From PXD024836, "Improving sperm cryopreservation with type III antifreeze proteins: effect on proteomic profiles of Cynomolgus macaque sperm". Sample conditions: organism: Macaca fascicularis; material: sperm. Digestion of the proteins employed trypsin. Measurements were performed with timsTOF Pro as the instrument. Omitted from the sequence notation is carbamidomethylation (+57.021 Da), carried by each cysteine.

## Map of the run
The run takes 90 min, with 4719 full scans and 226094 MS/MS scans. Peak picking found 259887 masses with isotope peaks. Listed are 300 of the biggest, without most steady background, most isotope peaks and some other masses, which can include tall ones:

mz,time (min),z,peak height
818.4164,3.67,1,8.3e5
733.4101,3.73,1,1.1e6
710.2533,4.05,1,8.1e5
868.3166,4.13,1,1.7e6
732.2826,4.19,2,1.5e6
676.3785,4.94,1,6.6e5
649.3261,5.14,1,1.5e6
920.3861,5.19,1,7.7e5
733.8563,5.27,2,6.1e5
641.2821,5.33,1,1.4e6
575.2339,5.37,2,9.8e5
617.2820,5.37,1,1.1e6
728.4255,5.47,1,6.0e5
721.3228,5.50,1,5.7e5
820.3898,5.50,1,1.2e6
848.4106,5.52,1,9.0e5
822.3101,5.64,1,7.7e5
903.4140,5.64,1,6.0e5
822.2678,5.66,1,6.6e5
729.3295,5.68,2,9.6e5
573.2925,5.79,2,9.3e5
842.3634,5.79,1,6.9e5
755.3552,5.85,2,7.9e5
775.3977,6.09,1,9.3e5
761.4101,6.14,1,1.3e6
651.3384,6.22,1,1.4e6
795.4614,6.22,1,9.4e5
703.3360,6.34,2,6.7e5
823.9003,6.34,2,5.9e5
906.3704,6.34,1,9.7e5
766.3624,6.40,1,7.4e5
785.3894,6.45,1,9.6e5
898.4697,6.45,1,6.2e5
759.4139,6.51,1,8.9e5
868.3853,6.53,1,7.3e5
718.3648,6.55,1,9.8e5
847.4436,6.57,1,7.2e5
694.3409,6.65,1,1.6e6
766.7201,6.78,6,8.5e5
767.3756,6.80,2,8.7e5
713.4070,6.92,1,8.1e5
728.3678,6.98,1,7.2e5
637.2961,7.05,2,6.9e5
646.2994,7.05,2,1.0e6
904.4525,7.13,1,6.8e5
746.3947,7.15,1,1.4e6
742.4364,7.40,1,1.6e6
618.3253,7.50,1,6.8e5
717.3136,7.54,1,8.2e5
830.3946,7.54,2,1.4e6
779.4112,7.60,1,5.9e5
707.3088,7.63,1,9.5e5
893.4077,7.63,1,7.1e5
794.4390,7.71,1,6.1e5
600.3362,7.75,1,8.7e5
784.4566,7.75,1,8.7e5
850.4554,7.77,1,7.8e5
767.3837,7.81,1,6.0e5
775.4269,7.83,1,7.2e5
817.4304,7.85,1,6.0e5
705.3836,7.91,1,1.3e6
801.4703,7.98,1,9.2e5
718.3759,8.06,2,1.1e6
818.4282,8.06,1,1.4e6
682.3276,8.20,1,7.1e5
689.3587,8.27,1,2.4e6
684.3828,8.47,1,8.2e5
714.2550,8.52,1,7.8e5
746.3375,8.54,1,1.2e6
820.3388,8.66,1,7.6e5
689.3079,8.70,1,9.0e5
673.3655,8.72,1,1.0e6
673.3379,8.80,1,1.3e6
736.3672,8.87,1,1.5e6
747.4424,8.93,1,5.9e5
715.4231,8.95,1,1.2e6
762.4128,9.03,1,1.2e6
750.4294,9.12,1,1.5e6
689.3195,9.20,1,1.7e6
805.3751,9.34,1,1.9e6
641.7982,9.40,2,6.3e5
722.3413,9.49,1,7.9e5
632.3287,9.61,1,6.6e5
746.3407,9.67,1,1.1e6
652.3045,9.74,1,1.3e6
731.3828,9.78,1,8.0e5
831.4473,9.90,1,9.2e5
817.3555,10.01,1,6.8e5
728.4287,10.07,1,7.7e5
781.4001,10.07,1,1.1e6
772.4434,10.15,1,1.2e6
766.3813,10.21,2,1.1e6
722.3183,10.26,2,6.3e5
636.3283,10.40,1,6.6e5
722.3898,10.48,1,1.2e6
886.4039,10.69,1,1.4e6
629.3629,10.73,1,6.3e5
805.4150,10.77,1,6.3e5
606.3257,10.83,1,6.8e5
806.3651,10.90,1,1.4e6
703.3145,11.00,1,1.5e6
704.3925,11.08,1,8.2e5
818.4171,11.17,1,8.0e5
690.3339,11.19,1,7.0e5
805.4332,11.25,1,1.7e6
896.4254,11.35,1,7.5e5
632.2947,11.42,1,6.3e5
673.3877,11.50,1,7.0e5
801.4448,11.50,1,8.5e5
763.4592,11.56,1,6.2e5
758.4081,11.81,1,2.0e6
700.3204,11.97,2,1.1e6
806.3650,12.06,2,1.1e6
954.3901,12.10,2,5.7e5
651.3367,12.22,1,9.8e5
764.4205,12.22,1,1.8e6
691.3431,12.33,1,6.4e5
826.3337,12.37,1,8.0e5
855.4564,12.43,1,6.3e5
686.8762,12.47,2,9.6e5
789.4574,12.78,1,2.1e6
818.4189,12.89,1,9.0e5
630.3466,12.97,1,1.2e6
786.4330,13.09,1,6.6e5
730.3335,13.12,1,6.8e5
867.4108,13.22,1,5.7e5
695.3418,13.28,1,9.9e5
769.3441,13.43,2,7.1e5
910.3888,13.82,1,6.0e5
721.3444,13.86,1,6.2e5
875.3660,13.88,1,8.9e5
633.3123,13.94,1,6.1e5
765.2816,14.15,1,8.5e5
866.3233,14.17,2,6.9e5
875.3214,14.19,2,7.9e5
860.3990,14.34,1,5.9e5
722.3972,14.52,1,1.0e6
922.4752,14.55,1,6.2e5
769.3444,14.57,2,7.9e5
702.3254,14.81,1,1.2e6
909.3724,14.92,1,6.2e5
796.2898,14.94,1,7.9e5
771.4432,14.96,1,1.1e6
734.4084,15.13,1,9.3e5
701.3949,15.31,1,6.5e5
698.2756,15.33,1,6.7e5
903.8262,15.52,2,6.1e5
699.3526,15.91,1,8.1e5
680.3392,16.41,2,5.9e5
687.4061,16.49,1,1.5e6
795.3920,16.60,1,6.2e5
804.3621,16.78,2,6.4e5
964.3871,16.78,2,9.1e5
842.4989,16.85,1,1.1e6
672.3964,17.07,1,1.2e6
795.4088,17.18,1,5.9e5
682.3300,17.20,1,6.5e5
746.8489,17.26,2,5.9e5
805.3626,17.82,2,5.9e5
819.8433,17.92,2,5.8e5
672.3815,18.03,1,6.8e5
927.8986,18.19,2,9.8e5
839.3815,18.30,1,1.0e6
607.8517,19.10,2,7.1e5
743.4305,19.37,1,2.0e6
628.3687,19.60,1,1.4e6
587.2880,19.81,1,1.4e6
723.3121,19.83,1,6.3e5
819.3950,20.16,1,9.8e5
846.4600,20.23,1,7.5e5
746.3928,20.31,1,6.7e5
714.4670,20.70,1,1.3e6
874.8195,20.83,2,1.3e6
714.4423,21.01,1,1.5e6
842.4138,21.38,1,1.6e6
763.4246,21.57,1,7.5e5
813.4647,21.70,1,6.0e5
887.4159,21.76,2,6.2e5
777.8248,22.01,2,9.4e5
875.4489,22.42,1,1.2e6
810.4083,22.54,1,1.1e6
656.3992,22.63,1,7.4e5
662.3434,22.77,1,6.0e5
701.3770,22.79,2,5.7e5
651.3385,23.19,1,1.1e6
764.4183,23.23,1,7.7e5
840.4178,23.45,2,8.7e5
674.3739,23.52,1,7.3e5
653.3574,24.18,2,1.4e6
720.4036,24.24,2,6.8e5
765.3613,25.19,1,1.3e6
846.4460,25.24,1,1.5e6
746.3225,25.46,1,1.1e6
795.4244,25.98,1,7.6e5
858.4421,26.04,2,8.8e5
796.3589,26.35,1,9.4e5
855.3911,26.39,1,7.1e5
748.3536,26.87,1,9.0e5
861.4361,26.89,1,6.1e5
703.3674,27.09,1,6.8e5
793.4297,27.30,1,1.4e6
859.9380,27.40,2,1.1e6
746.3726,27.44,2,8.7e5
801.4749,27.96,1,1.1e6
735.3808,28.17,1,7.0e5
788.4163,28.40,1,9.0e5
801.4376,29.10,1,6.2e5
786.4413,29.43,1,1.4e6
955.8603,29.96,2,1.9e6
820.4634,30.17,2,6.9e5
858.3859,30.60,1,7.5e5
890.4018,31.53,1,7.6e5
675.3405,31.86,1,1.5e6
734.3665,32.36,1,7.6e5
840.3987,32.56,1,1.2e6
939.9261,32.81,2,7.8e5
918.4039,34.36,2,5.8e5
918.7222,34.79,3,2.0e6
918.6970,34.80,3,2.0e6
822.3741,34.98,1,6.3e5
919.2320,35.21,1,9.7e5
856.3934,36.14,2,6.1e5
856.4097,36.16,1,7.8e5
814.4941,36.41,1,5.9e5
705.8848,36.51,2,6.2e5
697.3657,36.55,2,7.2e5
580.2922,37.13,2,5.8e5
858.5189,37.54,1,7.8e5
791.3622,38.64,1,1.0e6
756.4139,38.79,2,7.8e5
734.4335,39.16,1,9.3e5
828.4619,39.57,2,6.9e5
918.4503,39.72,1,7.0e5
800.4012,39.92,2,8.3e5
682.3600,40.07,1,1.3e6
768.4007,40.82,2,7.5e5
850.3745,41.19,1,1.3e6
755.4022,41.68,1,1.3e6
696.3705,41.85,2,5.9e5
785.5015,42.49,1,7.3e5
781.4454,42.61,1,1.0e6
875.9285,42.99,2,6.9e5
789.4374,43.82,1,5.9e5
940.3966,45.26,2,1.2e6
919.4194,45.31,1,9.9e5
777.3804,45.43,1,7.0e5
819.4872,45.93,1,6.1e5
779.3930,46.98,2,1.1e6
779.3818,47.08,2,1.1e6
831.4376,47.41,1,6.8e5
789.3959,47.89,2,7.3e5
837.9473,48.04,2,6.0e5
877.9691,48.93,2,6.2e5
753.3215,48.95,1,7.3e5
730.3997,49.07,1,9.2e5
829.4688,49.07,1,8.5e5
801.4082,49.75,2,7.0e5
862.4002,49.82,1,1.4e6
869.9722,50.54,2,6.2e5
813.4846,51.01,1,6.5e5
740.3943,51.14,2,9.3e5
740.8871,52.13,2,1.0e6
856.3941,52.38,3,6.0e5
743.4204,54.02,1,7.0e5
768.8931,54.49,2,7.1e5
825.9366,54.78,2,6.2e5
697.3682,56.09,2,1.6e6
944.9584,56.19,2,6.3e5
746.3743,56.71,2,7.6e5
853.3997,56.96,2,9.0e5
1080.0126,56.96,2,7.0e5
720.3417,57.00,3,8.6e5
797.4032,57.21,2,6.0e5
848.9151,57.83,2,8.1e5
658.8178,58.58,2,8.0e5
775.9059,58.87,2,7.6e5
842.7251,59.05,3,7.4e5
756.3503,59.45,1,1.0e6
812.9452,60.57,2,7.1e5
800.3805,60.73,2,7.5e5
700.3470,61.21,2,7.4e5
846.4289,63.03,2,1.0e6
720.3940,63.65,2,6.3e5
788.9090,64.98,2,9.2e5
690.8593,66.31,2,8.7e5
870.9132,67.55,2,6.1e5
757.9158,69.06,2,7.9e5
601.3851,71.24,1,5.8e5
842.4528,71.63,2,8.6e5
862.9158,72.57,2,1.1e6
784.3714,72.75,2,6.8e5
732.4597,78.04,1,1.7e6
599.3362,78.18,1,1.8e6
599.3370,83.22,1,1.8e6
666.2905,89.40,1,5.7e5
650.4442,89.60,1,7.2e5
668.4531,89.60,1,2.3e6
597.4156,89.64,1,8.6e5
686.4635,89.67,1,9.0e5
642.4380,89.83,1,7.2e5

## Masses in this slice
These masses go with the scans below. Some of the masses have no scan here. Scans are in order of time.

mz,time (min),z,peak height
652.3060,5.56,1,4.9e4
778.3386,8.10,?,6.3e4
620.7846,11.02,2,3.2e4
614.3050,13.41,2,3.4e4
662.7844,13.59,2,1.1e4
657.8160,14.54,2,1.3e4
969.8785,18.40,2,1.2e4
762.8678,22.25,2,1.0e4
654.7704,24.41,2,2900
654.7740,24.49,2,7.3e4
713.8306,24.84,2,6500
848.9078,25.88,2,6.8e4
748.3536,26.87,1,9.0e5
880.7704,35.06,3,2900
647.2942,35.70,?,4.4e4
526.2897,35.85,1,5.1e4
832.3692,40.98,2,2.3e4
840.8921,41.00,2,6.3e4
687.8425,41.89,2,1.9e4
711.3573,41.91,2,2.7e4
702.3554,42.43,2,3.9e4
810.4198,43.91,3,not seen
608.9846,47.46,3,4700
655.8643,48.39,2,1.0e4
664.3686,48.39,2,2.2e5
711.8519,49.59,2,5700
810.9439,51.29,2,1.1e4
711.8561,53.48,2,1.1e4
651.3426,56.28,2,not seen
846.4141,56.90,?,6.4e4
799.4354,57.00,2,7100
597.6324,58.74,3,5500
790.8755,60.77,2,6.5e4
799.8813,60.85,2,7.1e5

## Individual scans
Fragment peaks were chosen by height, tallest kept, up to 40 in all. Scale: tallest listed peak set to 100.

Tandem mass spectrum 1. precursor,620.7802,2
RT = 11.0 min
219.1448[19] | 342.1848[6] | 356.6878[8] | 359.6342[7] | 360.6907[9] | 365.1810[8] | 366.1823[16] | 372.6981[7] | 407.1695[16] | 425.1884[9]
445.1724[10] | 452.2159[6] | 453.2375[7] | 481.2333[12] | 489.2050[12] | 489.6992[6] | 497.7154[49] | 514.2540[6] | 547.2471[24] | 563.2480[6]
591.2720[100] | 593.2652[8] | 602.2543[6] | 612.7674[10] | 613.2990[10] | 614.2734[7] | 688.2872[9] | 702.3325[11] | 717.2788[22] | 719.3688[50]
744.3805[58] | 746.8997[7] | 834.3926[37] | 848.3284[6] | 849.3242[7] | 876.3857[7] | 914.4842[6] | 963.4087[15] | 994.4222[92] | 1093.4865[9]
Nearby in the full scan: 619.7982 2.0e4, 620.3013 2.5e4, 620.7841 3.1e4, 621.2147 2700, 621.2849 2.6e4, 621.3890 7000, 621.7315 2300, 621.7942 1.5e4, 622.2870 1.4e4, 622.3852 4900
Proposed sequence: FVCDKPESMK
How sure: secure, 99%
Ions assigned: 219.1448: a2, 365.1810: y3, 407.1695: b3, 445.1724: int. PESM, 489.2050: y8-17(2+), 497.7154: y8(2+), 547.2471: y9(2+), 591.2720: y5, 702.3325: y6-17, 719.3688: y6, 834.3926: y7, 876.3857: b7, 963.4087: b8, 994.4222: y8, 1093.4865: y9

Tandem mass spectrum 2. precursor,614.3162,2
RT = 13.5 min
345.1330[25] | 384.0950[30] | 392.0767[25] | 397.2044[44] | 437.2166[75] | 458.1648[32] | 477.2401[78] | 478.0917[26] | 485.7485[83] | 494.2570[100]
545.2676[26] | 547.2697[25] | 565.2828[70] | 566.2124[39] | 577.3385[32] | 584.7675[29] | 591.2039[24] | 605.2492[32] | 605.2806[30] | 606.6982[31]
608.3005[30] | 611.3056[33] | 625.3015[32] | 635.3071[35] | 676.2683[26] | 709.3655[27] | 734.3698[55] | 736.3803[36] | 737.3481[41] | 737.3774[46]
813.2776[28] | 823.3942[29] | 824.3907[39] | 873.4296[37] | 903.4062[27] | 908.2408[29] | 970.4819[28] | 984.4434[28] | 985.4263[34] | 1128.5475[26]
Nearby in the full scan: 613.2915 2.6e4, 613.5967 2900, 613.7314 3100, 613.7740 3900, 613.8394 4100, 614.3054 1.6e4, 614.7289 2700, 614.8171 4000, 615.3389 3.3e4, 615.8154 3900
Proposed sequence: VSAPHLEPYSK
How sure: secure, 99%
Ions assigned: 397.2044: y3, 437.2166: y7(2+), 477.2401: y4-17, 485.7485: y8(2+), 494.2570: y4, 605.2806: y5-18, 734.3698: b7, 736.3803: y6, 737.3481: int. PHLEPY, 873.4296: y7, 970.4819: y8, 1128.5475: y10

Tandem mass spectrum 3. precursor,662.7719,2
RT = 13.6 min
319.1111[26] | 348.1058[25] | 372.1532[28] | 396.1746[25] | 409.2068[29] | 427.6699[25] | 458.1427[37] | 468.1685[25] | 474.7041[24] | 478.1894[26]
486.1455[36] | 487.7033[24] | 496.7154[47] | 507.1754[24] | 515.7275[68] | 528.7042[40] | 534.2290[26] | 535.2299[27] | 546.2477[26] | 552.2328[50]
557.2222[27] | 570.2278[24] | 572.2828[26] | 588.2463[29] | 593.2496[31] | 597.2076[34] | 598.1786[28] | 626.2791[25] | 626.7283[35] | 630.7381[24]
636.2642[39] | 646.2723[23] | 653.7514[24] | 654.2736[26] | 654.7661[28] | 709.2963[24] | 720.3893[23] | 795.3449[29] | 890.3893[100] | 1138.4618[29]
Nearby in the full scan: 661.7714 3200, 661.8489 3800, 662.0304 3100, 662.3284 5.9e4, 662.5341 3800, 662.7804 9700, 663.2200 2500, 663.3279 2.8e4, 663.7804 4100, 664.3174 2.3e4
Proposed sequence: GETM[Oxidation]DLQHGSSF
How sure: uncertain, 40%
Ions assigned: 534.2290: y5, 654.2736: precursor-17(2+), 890.3893: y8, 1138.4618: y10

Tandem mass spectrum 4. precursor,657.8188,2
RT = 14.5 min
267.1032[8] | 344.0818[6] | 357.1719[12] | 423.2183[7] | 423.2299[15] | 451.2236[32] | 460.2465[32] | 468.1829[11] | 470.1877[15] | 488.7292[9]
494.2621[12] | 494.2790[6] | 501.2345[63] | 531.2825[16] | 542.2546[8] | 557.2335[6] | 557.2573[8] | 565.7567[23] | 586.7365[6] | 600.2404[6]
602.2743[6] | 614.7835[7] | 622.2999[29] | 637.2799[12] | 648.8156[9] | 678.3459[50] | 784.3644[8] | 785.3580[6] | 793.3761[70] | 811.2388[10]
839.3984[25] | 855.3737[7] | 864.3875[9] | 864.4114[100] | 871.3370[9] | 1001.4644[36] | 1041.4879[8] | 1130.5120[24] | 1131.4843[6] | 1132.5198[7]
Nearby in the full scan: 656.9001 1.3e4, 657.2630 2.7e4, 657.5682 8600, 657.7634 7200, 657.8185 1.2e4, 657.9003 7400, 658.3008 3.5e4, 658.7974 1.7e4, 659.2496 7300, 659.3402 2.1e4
Proposed sequence: AIEHADFAGVER
How sure: secure, 99%
Ions assigned: 267.1032: int. EH, 357.1719: int. AGVE, 423.2299: a4, 451.2236: b4, 460.2465: y4, 501.2345: y9(2+), 531.2825: y5, 565.7567: y10(2+), 622.2999: y11(2+), 637.2799: b6, 648.8156: precursor-18(2+), 678.3459: y6, 784.3644: b7, 793.3761: y7, 864.4114: y8, 1001.4644: y9, 1130.5120: y10

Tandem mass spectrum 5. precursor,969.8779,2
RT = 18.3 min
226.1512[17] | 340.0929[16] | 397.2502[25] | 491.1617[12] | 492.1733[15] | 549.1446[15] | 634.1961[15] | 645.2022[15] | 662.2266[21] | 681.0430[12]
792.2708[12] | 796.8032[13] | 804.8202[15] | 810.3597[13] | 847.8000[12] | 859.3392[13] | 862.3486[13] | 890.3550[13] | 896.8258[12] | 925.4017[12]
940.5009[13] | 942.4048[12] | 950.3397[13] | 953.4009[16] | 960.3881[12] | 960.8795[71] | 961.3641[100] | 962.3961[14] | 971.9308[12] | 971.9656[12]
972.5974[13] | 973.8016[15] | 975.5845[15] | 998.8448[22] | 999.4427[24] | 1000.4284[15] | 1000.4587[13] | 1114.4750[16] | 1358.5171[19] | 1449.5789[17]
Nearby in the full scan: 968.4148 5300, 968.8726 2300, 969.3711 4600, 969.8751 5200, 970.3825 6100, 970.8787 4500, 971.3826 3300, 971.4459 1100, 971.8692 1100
Proposed sequence: CGLCGNYDGNSDNDHLK
How sure: probable, 90%
Ions assigned: 397.2502: y3, 491.1617: b4, 645.2022: b6-17, 662.2266: b6, 804.8202: y14(2+), 810.3597: y7-18, 896.8258: b16(2+), 925.4017: y8-17, 942.4048: y8, 960.8795: precursor-18(2+), 961.3641: precursor-17(2+), 999.4427: y9, 1114.4750: y10

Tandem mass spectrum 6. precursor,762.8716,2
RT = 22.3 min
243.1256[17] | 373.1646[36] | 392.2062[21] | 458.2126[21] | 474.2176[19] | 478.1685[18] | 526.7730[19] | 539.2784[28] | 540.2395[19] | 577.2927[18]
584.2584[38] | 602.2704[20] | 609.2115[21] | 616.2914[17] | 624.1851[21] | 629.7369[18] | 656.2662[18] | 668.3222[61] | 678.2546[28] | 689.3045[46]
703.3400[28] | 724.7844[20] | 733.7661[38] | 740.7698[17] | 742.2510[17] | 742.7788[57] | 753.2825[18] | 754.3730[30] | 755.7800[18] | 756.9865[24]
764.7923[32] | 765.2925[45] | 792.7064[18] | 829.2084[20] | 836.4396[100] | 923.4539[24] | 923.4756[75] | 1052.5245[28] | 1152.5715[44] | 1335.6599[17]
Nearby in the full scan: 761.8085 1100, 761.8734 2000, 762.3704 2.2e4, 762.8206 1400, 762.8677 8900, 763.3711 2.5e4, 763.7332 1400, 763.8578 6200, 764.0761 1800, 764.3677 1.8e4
Proposed sequence: TAAETQSPSLFGSTK
How sure: probable, 90%
Ions assigned: 373.1646: b4, 392.2062: y4, 474.2176: b5, 539.2784: y5, 584.2584: b6-18, 602.2704: b6, 668.3222: y13-17(2+), 689.3045: b7, 703.3400: y14-18(2+), 754.3730: precursor-17(2+), 836.4396: y8, 923.4756: y9, 1152.5715: y11, 1335.6599: y13-17

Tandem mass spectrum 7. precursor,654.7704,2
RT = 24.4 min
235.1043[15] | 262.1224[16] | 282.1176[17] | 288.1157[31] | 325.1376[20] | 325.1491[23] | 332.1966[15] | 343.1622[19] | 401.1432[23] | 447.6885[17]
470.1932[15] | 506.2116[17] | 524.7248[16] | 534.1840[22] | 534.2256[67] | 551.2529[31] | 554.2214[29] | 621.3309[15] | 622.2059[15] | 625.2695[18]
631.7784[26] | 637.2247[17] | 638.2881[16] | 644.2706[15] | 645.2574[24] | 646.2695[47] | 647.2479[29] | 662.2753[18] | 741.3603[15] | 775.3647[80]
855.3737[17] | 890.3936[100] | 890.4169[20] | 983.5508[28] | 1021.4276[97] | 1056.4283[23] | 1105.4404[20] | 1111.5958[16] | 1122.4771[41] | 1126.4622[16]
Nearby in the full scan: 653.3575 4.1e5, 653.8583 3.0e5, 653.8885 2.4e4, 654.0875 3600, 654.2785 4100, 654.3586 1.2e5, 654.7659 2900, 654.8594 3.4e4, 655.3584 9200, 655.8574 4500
Proposed sequence: GETMDLQHGSSF
How sure: secure, 99%
Ions assigned: 235.1043: y2-18, 282.1176: int. HGS, 288.1157: b3, 401.1432: b4-18, 447.6885: b8-18(2+), 534.1840: b5, 534.2256: y5, 644.2706: y6-18, 645.2574: y6-17, 662.2753: y6, 775.3647: y7, 890.3936: y8, 1021.4276: y9, 1056.4283: b10, 1105.4404: y10-17, 1122.4771: y10

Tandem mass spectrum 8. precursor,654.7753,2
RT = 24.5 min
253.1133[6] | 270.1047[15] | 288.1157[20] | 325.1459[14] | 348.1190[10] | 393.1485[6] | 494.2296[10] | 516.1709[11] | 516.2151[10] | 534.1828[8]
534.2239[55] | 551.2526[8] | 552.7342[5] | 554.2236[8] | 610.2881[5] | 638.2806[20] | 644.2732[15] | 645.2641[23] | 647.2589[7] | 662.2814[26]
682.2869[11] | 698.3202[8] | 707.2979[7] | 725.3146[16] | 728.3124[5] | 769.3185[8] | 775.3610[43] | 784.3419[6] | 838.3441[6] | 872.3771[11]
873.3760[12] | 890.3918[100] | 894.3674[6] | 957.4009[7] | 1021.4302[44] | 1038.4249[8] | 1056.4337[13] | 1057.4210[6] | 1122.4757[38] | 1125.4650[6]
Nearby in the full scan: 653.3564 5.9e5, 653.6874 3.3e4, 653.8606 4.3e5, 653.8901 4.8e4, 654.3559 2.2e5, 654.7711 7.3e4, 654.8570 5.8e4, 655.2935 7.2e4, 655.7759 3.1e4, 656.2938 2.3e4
The same precursor as scan 7 and at about the same time. The peaks in common include scan 7's b5, b10, y5, y6, y7, y8, y9 and y10.
Proposed sequence: GETMDLQHGSSF
How sure: secure, 99%
Ions assigned: 253.1133: y2, 270.1047: b3-18, 288.1157: b3, 348.1190: int. TMD, 494.2296: int. DLQH, 516.1709: b5-18, 516.2151: y5-18, 534.1828: b5, 534.2239: y5, 552.7342: y10-18(2+), 644.2732: y6-18, 645.2641: y6-17, 647.2589: b6, 662.2814: y6, 775.3610: y7, 872.3771: y8-18, 890.3918: y8, 894.3674: b8-18, 1021.4302: y9, 1038.4249: b10-18, 1056.4337: b10, 1122.4757: y10

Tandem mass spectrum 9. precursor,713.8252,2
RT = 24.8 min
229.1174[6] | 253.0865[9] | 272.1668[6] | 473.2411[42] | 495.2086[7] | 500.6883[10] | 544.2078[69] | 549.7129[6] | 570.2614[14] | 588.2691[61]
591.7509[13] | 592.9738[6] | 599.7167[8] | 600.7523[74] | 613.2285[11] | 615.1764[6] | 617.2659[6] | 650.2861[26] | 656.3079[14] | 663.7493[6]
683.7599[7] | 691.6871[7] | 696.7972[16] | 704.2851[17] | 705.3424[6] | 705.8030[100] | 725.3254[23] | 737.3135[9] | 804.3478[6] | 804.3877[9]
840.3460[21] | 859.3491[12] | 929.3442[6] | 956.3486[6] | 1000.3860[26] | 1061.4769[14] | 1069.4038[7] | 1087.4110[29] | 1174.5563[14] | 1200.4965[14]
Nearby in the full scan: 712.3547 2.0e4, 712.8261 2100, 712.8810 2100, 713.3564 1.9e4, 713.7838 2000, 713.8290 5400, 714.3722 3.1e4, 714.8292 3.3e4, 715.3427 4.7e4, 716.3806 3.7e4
Proposed sequence: DHLEQNLDEWK
How sure: probable, 90%
Ions assigned: 253.0865: b2, 495.2086: b4, 656.3079: y10(2+), 737.3135: b6, 804.3877: y6, 1061.4769: y8, 1174.5563: y9

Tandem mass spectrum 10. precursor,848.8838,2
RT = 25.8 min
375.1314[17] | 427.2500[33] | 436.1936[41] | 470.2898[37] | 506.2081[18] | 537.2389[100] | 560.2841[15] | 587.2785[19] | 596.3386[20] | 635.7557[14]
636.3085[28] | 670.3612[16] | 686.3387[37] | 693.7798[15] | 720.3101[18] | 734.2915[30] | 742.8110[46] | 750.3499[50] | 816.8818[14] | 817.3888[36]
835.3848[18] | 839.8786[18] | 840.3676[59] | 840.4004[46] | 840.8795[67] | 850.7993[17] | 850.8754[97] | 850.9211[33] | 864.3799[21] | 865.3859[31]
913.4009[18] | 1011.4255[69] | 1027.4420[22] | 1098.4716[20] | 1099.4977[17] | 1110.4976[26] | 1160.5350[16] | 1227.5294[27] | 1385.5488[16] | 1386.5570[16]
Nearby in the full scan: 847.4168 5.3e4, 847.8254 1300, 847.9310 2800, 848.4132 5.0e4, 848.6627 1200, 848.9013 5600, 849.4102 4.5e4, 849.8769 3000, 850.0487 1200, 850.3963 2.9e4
Proposed sequence: LVVDCVM[Oxidation]NNVTCTR
How sure: secure, 99%
Ions assigned: 375.1314: int. VDC, 427.2500: b4, 436.1936: y3, 537.2389: y4, 587.2785: b5, 636.3085: y5, 734.2915: y12-17(2+), 742.8110: y12(2+), 750.3499: y6, 839.8786: precursor-18(2+), 840.3676: precursor-17(2+), 1011.4255: y8, 1110.4976: y9, 1160.5350: b10, 1385.5488: y11, 1386.5570: y11 isotope

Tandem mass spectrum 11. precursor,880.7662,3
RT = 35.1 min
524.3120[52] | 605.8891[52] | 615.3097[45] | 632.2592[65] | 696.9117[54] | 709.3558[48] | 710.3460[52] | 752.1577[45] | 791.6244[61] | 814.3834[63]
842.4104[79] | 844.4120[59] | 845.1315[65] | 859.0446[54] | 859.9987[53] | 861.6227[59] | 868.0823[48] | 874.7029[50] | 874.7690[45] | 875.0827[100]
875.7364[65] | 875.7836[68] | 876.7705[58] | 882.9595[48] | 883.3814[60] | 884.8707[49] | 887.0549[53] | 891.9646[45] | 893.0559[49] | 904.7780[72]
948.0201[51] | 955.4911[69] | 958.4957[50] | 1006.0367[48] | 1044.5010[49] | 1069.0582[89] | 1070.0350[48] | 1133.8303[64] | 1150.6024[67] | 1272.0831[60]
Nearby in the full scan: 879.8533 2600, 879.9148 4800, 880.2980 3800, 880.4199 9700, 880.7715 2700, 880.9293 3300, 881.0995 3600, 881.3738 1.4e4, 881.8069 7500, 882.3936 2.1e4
Proposed sequence: PENYQVLLGNTQLYHQTQHTQK
How sure: favoured, 80%
Ions assigned: 632.2592: b5, 842.4104: y14(2+), 844.4120: b7, 874.7690: precursor-18(3+), 875.0827: precursor-17(3+), 955.4911: y16(2+), 1069.0582: y18(2+), 1150.6024: y19(2+)

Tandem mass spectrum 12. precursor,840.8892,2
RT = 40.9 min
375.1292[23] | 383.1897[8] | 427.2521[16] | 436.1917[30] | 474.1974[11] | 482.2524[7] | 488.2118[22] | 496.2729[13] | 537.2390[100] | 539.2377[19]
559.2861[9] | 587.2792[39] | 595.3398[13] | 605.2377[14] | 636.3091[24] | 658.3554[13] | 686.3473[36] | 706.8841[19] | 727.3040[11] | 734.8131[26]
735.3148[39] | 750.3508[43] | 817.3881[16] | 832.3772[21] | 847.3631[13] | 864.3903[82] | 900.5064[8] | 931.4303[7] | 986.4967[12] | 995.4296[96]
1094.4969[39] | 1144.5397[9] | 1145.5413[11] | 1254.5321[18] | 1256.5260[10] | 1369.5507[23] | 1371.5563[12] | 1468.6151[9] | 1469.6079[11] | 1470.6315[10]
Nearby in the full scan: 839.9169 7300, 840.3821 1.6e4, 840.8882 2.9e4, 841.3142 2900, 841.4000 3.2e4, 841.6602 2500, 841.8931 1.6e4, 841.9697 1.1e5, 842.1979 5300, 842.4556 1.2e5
Compared with scan 10, the neutral mass is about 15.99 Da lighter. Recurring here: scan 10's b4, b5, y3, y4, y5 and y6. Moved by the same mass, divided by the ion's charge: that scan's b10 to 1144.5397, y8 to 995.4296, y9 to 1094.4969, y11 to 1369.5507, y12(2+) to 734.8131.
Proposed sequence: LVVDCVMNNVTCTR
How sure: secure, 99%
Ions assigned: 375.1292: int. VDC, 427.2521: b4, 436.1917: y3, 474.1974: int. VVDC, 537.2390: y4, 539.2377: y9-17(2+), 559.2861: a5, 587.2792: b5, 636.3091: y5, 658.3554: a6, 686.3473: b6, 734.8131: y12(2+), 735.3148: y12(2+) isotope, 750.3508: y6, 817.3881: b7, 832.3772: precursor-17(2+), 847.3631: y7-17, 864.3903: y7, 931.4303: b8, 995.4296: y8, 1094.4969: y9, 1144.5397: b10, 1145.5413: b10 isotope, 1254.5321: y10, 1369.5507: y11, 1468.6151: y12, 1469.6079: y12 isotope

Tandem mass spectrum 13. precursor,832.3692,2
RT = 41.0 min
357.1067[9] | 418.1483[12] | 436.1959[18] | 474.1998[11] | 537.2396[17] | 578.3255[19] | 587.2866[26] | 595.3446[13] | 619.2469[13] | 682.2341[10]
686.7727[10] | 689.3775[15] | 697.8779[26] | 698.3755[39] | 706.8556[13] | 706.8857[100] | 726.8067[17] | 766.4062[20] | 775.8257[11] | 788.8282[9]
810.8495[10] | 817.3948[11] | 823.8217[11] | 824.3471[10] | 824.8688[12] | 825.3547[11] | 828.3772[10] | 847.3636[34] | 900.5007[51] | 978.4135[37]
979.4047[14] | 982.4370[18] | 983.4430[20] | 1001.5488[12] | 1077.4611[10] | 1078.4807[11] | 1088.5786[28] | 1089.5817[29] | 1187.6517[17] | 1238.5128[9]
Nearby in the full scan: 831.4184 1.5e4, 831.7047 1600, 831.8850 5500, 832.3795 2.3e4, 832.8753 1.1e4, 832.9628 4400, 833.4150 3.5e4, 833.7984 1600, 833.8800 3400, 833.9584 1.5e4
Proposed sequence: LVVDCVMN[Ammonia-loss]NVTCTR
How sure: outside chance, 20%
Could also be: LVVDCVMNN[Ammonia-loss]VTCTR [outside chance, 20%]
The peaks do not settle the modification site.
Ions assigned (first sequence): 436.1959: y3, 537.2396: y4, 587.2866: b5, 817.3948: b7, 847.3636: y7, 978.4135: y8, 1077.4611: y9

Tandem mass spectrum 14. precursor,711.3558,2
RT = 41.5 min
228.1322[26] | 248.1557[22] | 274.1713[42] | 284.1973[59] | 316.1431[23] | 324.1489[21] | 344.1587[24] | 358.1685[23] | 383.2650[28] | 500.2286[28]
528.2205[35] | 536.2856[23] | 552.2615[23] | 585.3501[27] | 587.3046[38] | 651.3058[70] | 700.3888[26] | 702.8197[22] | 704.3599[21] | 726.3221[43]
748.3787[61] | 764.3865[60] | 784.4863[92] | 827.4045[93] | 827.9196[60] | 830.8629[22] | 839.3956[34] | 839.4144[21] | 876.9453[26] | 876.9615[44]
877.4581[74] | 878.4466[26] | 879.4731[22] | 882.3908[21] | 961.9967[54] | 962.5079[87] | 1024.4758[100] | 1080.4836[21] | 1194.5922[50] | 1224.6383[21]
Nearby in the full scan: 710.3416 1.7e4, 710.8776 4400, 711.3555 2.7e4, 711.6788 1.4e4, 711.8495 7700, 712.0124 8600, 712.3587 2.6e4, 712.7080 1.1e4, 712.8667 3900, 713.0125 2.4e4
Proposed sequence: NLGIGQISSFEEK
How sure: probable, 90%
Ions assigned: 228.1322: b2, 552.2615: y4, 726.3221: y6, 839.4144: y7, 1024.4758: y9, 1194.5922: y11

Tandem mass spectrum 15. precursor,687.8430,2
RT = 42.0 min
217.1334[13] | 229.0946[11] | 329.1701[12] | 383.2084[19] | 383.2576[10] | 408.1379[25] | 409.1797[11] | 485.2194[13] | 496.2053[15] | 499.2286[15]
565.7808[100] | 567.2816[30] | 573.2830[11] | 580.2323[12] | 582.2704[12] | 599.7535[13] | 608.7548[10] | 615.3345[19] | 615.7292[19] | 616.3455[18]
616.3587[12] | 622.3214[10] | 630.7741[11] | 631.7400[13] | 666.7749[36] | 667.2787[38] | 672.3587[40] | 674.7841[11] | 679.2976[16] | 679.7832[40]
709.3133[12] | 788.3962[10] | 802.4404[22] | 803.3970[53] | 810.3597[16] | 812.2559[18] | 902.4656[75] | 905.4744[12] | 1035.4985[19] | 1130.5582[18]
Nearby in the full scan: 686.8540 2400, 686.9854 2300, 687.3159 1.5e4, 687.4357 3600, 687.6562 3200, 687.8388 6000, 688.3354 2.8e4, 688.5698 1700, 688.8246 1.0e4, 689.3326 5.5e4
Proposed sequence: MLPMVMGPNTVGK
How sure: secure, 99%
Ions assigned: 217.1334: a2, 565.7808: y11(2+), 615.3345: y6, 622.3214: y12(2+), 672.3587: y7, 803.3970: y8, 902.4656: y9, 1130.5582: y11

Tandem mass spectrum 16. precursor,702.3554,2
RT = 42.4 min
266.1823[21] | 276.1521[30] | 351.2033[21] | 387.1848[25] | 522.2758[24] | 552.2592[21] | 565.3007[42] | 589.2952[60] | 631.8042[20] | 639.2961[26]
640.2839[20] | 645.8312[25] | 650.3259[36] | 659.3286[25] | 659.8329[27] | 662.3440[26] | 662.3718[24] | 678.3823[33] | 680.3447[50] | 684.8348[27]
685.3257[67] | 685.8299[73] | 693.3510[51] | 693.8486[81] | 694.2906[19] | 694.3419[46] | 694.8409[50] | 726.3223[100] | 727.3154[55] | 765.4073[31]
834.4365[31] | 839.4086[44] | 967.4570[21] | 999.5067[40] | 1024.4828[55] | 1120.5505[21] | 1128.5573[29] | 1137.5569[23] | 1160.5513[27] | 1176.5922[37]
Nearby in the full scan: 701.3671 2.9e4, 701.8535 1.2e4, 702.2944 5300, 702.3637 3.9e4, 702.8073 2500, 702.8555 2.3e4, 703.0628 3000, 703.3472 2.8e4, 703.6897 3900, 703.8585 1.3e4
Proposed sequence: not identified

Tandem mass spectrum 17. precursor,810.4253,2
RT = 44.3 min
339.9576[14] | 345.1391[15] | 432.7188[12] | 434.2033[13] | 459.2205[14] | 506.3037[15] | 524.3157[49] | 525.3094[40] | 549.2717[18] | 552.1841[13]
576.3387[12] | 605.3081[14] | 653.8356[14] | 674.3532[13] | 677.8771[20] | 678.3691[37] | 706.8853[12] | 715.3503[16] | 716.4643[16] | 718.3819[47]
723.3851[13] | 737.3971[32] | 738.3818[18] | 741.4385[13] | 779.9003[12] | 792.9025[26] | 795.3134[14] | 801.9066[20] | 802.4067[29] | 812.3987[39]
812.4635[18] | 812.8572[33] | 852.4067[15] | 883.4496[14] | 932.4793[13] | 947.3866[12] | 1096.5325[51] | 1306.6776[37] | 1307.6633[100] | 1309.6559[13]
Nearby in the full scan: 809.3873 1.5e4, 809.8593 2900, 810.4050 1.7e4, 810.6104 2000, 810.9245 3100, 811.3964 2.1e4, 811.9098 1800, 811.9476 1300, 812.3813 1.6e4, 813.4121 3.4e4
Proposed sequence: GQKPLPFDSLNTFR
How sure: probable, 85%
Ions assigned: 506.3037: b5-18, 524.3157: b5, 605.3081: y10(2+), 653.8356: y11(2+), 723.3851: b13(2+), 737.3971: y6, 801.9066: precursor-17(2+), 802.4067: precursor-17(2+) isotope, 852.4067: y7, 883.4496: b8, 1096.5325: y9, 1306.6776: y11

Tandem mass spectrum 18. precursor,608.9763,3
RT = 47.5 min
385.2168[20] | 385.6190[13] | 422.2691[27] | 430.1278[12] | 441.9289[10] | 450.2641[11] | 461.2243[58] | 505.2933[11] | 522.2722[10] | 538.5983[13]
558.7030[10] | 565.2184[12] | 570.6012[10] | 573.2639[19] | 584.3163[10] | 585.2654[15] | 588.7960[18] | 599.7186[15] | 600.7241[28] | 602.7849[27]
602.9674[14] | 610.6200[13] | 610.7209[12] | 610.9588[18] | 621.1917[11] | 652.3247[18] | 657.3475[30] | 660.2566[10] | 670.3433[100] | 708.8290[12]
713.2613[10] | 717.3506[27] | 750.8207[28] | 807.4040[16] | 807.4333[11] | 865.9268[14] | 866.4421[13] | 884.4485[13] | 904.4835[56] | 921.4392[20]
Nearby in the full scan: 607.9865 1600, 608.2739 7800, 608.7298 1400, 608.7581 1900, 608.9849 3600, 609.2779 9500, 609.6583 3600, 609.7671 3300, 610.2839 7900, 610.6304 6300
Proposed sequence: RLDGIDHNPWVEFVK
How sure: secure, 99%
Ions assigned: 385.2168: b3, 461.2243: b8(2+), 602.7849: b10(2+), 602.9674: precursor-18(3+), 652.3247: b11(2+), 670.3433: b6, 807.4040: b7, 807.4333: y6, 904.4835: y7, 921.4392: b8

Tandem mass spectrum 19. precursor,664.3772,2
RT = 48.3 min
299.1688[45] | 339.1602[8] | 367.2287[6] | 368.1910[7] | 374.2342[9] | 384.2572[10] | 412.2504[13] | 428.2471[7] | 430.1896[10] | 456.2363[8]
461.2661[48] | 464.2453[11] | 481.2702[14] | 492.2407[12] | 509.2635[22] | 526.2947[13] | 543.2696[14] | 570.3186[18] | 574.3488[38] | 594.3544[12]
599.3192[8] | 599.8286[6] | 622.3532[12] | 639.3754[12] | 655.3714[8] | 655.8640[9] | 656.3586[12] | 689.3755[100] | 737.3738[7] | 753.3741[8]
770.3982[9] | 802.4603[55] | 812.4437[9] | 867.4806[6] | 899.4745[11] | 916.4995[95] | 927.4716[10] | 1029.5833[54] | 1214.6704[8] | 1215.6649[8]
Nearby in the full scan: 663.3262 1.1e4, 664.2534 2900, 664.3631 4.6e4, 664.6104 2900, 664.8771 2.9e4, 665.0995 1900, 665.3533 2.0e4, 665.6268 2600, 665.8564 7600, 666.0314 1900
Proposed sequence: LGQLNIDISNIK
How sure: secure, 99%
Ions assigned: 299.1688: b3, 374.2342: y3, 384.2572: a4, 412.2504: b4, 428.2471: int. ISNI, 430.1896: int. DISN, 461.2661: y4, 509.2635: b5-17, 526.2947: b5, 570.3186: y10-18(2+), 574.3488: y5, 599.3192: y11-17(2+), 622.3532: b6-17, 639.3754: b6, 655.3714: precursor-18(2+), 655.8640: precursor-17(2+), 689.3755: y6, 737.3738: b7-17, 802.4603: y7, 867.4806: b8, 899.4745: y8-17, 916.4995: y8, 1029.5833: y9, 1214.6704: y11, 1215.6649: y11 isotope

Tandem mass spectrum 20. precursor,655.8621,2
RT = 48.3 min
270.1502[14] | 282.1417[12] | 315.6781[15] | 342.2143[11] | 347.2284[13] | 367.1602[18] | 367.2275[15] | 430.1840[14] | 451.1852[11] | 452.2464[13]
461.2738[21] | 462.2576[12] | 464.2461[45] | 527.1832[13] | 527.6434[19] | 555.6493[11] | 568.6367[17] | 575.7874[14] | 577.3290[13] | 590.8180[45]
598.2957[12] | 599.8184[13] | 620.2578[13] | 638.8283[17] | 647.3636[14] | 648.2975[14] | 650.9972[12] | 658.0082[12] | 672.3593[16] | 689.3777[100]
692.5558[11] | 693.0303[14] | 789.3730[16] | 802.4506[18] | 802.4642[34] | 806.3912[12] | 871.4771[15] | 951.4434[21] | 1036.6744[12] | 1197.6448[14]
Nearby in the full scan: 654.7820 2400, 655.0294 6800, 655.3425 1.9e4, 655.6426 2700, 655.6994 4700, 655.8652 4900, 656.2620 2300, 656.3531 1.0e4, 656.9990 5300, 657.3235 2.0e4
Proposed sequence: LGQ[Ammonia-loss]LNIDISNIK
How sure: outside chance, 30%
Could also be: LGQLN[Ammonia-loss]IDISNIK [outside chance, 10%]
The peaks do not settle the modification site.
Ions assigned (first sequence): 282.1417: b3, 452.2464: int. Q[Ammonia-loss]LNI, 461.2738: y4, 590.8180: y11-17(2+), 647.3636: precursor-17(2+), 672.3593: y6-17, 689.3777: y6, 802.4642: y7, 1197.6448: y11

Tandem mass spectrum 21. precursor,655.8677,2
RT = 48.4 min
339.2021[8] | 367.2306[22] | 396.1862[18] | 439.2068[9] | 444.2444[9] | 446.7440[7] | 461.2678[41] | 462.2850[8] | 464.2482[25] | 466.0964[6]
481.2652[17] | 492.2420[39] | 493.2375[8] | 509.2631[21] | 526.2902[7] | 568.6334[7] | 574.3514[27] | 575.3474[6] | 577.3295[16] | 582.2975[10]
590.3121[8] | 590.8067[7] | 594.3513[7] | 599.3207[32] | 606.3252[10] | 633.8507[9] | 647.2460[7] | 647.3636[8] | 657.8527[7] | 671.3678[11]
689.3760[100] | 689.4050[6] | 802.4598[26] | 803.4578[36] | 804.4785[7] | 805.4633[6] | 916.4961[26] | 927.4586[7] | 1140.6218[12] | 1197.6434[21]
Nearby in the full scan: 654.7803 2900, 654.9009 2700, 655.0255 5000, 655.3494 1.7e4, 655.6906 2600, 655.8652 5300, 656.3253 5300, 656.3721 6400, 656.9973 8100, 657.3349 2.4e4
Proposed sequence: LGQ[Ammonia-loss]LNIDISNIK
How sure: outside chance, 35%
Ions assigned: 396.1862: int. GQ[Ammonia-loss]LN, 444.2444: y4-17, 461.2678: y4, 492.2420: b5-17, 509.2631: b5, 574.3514: y5, 590.3121: y11-18(2+), 590.8067: y11-17(2+), 599.3207: y11(2+), 671.3678: y6-18, 689.3760: y6, 802.4598: y7, 916.4961: y8, 1140.6218: y10, 1197.6434: y11

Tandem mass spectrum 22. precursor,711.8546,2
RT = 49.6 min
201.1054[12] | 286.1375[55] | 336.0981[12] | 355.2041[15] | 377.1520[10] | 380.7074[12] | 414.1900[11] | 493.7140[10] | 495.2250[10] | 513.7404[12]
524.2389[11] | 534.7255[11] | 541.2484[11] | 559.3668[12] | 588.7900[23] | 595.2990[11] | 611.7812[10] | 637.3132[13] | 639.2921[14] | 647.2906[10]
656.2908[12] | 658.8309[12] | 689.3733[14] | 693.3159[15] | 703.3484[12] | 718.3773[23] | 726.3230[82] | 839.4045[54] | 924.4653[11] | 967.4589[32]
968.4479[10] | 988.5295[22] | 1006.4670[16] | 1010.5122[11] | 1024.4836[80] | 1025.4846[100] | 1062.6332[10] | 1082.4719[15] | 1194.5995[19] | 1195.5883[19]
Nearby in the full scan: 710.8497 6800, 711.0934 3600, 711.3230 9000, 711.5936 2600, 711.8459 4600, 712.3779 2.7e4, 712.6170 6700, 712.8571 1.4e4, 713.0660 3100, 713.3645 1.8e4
Against scan 14, the neutral mass is about 1.00 Da heavier. Shared peaks include that scan's y6, y7, y9 and y11.
Proposed sequence: N[Deamidated]LGIGQISSFEEK
How sure: probable, 95%
Ions assigned: 286.1375: b3, 588.7900: y11-18(2+), 639.2921: y5, 726.3230: y6, 839.4045: y7, 967.4589: y8, 1006.4670: y9-18, 1024.4836: y9, 1025.4846: y9 isotope, 1194.5995: y11

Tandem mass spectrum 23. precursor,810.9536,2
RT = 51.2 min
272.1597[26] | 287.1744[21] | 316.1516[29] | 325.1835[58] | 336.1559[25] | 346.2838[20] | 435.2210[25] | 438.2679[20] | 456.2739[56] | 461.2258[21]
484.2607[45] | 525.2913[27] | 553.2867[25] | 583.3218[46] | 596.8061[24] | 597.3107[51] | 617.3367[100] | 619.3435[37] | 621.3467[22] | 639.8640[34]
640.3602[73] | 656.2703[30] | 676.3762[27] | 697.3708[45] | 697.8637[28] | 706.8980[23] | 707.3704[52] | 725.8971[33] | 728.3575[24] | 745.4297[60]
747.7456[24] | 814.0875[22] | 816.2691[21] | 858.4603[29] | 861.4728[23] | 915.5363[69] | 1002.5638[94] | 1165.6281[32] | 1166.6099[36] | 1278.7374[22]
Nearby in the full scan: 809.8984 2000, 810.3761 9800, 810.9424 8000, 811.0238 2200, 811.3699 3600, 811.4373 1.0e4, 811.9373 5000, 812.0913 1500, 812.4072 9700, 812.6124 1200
Proposed sequence: GITALYSGLKPTMIR
How sure: secure, 99%
Ions assigned: 272.1597: b3, 325.1835: b4-18, 435.2210: int. ALYS, 438.2679: b5-18, 456.2739: b5, 583.3218: y10(2+), 617.3367: y5, 619.3435: b6, 639.8640: y11(2+), 725.8971: y13(2+), 745.4297: y6, 858.4603: b9-18, 915.5363: y8, 1002.5638: y9, 1165.6281: y10, 1278.7374: y11

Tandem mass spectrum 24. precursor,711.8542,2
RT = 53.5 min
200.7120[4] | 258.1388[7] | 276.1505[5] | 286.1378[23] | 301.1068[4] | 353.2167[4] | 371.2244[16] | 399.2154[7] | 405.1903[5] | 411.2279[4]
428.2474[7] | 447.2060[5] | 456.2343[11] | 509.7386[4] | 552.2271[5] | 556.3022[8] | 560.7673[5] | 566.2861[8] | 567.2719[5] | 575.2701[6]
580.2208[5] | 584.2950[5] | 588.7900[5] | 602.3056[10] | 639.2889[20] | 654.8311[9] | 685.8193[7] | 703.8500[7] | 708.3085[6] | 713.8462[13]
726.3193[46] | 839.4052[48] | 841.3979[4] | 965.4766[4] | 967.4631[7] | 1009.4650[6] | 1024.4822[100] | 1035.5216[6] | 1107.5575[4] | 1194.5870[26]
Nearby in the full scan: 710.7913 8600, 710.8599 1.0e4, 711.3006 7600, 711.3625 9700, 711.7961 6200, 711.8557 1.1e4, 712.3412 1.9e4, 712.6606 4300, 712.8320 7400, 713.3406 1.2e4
The same precursor as scan 22, but 4 min later. The peaks in common include scan 22's b3, y5, y6, y7, y8, y9 and y11.
Proposed sequence: N[Deamidated]LGIGQISSFEEK
How sure: probable, 95%
Ions assigned: 258.1388: a3, 276.1505: y2, 286.1378: b3, 371.2244: a4, 399.2154: b4, 405.1903: y3, 428.2474: a5, 456.2343: b5, 556.3022: a6, 560.7673: y10-17(2+), 566.2861: b6-18, 567.2719: b6-17, 584.2950: b6, 588.7900: y11-18(2+), 639.2889: y5, 708.3085: y6-18, 726.3193: y6, 839.4052: y7, 967.4631: y8, 1024.4822: y9, 1194.5870: y11

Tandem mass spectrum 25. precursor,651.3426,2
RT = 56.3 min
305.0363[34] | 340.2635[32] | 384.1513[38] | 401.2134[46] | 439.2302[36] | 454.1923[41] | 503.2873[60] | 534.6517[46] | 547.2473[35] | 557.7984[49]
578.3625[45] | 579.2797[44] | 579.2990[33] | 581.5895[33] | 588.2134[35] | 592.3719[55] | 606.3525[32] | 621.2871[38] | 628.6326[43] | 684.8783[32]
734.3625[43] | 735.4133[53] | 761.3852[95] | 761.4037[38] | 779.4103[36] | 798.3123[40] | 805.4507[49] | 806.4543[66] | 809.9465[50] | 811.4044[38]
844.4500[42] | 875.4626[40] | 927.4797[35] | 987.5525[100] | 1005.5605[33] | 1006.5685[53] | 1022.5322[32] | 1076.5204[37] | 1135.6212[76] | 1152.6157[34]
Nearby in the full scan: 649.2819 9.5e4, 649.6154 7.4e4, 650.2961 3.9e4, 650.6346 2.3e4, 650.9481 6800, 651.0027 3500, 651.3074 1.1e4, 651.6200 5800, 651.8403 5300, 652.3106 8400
Proposed sequence: LLIEHQAISFM
How sure: secure, 99%
Ions assigned: 340.2635: b3, 384.1513: y3, 503.2873: b9(2+), 578.3625: a5, 606.3525: b5, 805.4507: b7, 987.5525: b9-18, 1005.5605: b9, 1135.6212: b10-17, 1152.6157: b10

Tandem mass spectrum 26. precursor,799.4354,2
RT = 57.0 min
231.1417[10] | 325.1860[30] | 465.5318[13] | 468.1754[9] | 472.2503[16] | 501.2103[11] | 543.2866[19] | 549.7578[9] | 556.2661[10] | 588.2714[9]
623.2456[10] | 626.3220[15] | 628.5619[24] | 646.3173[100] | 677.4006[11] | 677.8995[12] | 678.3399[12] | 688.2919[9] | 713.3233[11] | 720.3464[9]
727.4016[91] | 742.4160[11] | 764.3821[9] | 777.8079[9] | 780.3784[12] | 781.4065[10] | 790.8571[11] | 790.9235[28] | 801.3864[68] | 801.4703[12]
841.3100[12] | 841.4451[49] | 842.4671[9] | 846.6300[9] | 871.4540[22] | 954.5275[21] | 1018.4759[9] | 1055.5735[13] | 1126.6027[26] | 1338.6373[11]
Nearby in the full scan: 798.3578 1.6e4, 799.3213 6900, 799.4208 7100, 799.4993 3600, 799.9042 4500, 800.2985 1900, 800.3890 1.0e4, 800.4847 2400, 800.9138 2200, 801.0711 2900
Proposed sequence: PINFATLNPQEVVR
How sure: probable, 90%
Ions assigned: 325.1860: b3, 472.2503: b4, 543.2866: b5, 626.3220: b6-18, 727.4016: y6, 790.9235: precursor-17(2+), 841.4451: y7, 871.4540: b8, 954.5275: y8, 1055.5735: y9, 1126.6027: y10

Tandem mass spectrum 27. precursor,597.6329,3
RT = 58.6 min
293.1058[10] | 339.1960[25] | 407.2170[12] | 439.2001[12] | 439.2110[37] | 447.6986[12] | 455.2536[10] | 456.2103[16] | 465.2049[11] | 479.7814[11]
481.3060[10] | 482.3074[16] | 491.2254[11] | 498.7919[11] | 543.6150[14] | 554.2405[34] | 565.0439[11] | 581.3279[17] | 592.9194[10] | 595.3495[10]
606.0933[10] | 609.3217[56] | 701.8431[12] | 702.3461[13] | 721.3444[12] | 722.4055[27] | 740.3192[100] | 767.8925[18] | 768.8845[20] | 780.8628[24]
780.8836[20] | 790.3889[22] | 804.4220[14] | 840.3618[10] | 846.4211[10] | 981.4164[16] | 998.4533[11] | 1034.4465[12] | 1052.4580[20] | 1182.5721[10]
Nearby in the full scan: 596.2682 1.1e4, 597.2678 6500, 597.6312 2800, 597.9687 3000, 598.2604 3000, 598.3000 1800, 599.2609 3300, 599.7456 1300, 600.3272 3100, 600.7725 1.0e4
Proposed sequence: VNPIQGLASK[Carbamyl]WDYEK
How sure: probable, 90%
Ions assigned: 439.2110: y3, 447.6986: y6-17(2+), 456.2103: y6(2+), 491.2254: y7-17(2+), 554.2405: y4, 609.3217: b6, 722.4055: b7, 740.3192: y5, 780.8836: y13-17(2+), 846.4211: y14(2+), 981.4164: y7-17, 998.4533: y7, 1052.4580: y8-17, 1182.5721: y9

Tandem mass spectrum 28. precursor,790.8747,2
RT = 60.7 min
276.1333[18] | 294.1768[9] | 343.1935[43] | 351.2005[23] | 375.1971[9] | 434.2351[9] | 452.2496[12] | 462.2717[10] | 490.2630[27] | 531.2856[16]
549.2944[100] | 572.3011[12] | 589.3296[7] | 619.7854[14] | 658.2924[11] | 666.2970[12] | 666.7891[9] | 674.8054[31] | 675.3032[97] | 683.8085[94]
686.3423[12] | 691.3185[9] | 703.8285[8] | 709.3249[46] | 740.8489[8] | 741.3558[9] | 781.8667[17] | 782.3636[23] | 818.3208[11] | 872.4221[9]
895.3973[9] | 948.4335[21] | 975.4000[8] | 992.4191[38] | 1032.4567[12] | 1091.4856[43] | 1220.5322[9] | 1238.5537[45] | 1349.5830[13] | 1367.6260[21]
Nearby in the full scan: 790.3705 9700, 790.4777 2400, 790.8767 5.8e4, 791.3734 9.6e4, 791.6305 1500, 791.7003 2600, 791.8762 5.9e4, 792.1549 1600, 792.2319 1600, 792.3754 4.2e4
Proposed sequence: TIQFVD[Dehydrated]WCPTGFK
How sure: probable, 90%
Ions assigned: 276.1333: int. QF, 294.1768: y2, 343.1935: b3, 351.2005: y3, 375.1971: int. QFV, 434.2351: y4-18, 452.2496: y4, 490.2630: b4, 531.2856: y5-18, 549.2944: y5, 572.3011: b5-17, 589.3296: b5, 619.7854: y10(2+), 674.8054: y11-18(2+), 675.3032: y11-17(2+), 683.8085: y11(2+), 686.3423: b6, 691.3185: y6-18, 709.3249: y6, 781.8667: precursor-18(2+), 782.3636: precursor-17(2+), 872.4221: b7, 895.3973: y7, 975.4000: y8-17, 992.4191: y8, 1032.4567: b8, 1091.4856: y9, 1220.5322: y10-18, 1238.5537: y10, 1349.5830: y11-17

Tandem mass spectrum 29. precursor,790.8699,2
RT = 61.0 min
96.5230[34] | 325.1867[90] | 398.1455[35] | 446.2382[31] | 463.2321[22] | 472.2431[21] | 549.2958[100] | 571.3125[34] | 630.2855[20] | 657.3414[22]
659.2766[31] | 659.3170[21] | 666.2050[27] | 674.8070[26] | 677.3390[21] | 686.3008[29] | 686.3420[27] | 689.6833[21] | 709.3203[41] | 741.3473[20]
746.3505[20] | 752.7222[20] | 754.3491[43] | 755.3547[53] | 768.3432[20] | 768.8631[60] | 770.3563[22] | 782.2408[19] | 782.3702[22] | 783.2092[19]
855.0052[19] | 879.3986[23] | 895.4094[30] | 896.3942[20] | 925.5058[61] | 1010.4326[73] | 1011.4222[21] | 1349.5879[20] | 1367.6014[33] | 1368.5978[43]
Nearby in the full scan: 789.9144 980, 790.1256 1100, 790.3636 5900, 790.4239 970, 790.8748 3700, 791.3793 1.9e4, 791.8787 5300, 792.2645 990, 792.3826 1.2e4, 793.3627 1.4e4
Proposed sequence: T[Dehydrated]IQFVDWCPTGFK
How sure: uncertain, 40%
Ions assigned: 325.1867: b3, 472.2431: b4, 549.2958: y5, 571.3125: b5, 686.3420: b6, 709.3203: y6, 782.3702: precursor-17(2+), 895.4094: y7, 1010.4326: y8, 1367.6014: y11-17, 1368.5978: y11-17 isotope

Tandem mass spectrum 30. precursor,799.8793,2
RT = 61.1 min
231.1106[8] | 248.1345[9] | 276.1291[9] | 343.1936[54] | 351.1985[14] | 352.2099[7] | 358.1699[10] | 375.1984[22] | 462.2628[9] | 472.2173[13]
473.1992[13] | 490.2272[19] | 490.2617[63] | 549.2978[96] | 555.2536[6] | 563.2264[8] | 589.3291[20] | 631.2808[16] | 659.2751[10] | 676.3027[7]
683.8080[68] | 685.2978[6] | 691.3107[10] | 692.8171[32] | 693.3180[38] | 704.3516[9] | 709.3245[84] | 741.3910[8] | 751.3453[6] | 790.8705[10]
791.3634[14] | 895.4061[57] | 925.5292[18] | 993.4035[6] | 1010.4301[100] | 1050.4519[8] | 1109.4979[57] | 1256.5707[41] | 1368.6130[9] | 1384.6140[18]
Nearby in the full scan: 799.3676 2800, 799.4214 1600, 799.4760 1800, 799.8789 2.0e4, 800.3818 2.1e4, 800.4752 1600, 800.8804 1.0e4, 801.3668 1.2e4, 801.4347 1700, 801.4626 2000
Relative to scan 28, the neutral mass is about 18.01 Da heavier. Shared peaks include that scan's b3, b4, b5, y3, y5, y6 and y7. Moved by the same mass: that scan's b6 to 704.3516, b8 to 1050.4519, y8 to 1010.4301, y9 to 1109.4979, y10 to 1256.5707.
Proposed sequence: TIQFVDWCPTGFK
How sure: secure, 99%
Ions assigned: 248.1345: int. QF-28, 276.1291: int. QF, 343.1936: b3, 351.1985: y3, 375.1984: int. QFV, 462.2628: a4, 490.2272: int. QFVD, 490.2617: b4, 549.2978: y5, 555.2536: y9(2+), 589.3291: b5, 683.8080: y11-18(2+), 691.3107: y6-18, 692.8171: y11(2+), 693.3180: y11(2+) isotope, 704.3516: b6, 709.3245: y6, 790.8705: precursor-18(2+), 791.3634: precursor-17(2+), 895.4061: y7, 993.4035: y8-17, 1010.4301: y8, 1050.4519: b8, 1109.4979: y9, 1256.5707: y10, 1384.6140: y11

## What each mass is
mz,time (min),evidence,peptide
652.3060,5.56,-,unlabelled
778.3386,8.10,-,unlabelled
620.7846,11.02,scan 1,FVCDKPESMK
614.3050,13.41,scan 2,VSAPHLEPYSK
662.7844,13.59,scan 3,GETM[Oxidation]DLQHGSSF (only a guess)
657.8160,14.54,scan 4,AIEHADFAGVER
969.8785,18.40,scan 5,CGLCGNYDGNSDNDHLK
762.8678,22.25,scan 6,TAAETQSPSLFGSTK
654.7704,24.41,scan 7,GETMDLQHGSSF
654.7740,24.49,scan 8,GETMDLQHGSSF
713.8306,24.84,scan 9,DHLEQNLDEWK
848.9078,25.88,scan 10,LVVDCVM[Oxidation]NNVTCTR
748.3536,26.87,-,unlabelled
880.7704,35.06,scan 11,PENYQVLLGNTQLYHQTQHTQK (uncertain)
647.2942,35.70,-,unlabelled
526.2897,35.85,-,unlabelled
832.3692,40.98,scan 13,LVVDCVMN[Ammonia-loss]NVTCTR (only a guess)
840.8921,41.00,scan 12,LVVDCVMNNVTCTR
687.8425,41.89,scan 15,MLPMVMGPNTVGK
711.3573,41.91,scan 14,NLGIGQISSFEEK
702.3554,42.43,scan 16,unlabelled
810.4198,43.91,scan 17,GQKPLPFDSLNTFR
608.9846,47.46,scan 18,RLDGIDHNPWVEFVK
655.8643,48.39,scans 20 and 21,LGQ[Ammonia-loss]LNIDISNIK (only a guess)
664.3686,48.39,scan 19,LGQLNIDISNIK
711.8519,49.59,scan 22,N[Deamidated]LGIGQISSFEEK
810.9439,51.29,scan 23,GITALYSGLKPTMIR
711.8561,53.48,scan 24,N[Deamidated]LGIGQISSFEEK
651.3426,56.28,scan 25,LLIEHQAISFM
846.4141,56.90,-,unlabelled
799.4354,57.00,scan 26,PINFATLNPQEVVR
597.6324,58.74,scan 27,VNPIQGLASK[Carbamyl]WDYEK
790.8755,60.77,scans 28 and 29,TIQFVD[Dehydrated]WCPTGFK
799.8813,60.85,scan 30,TIQFVDWCPTGFK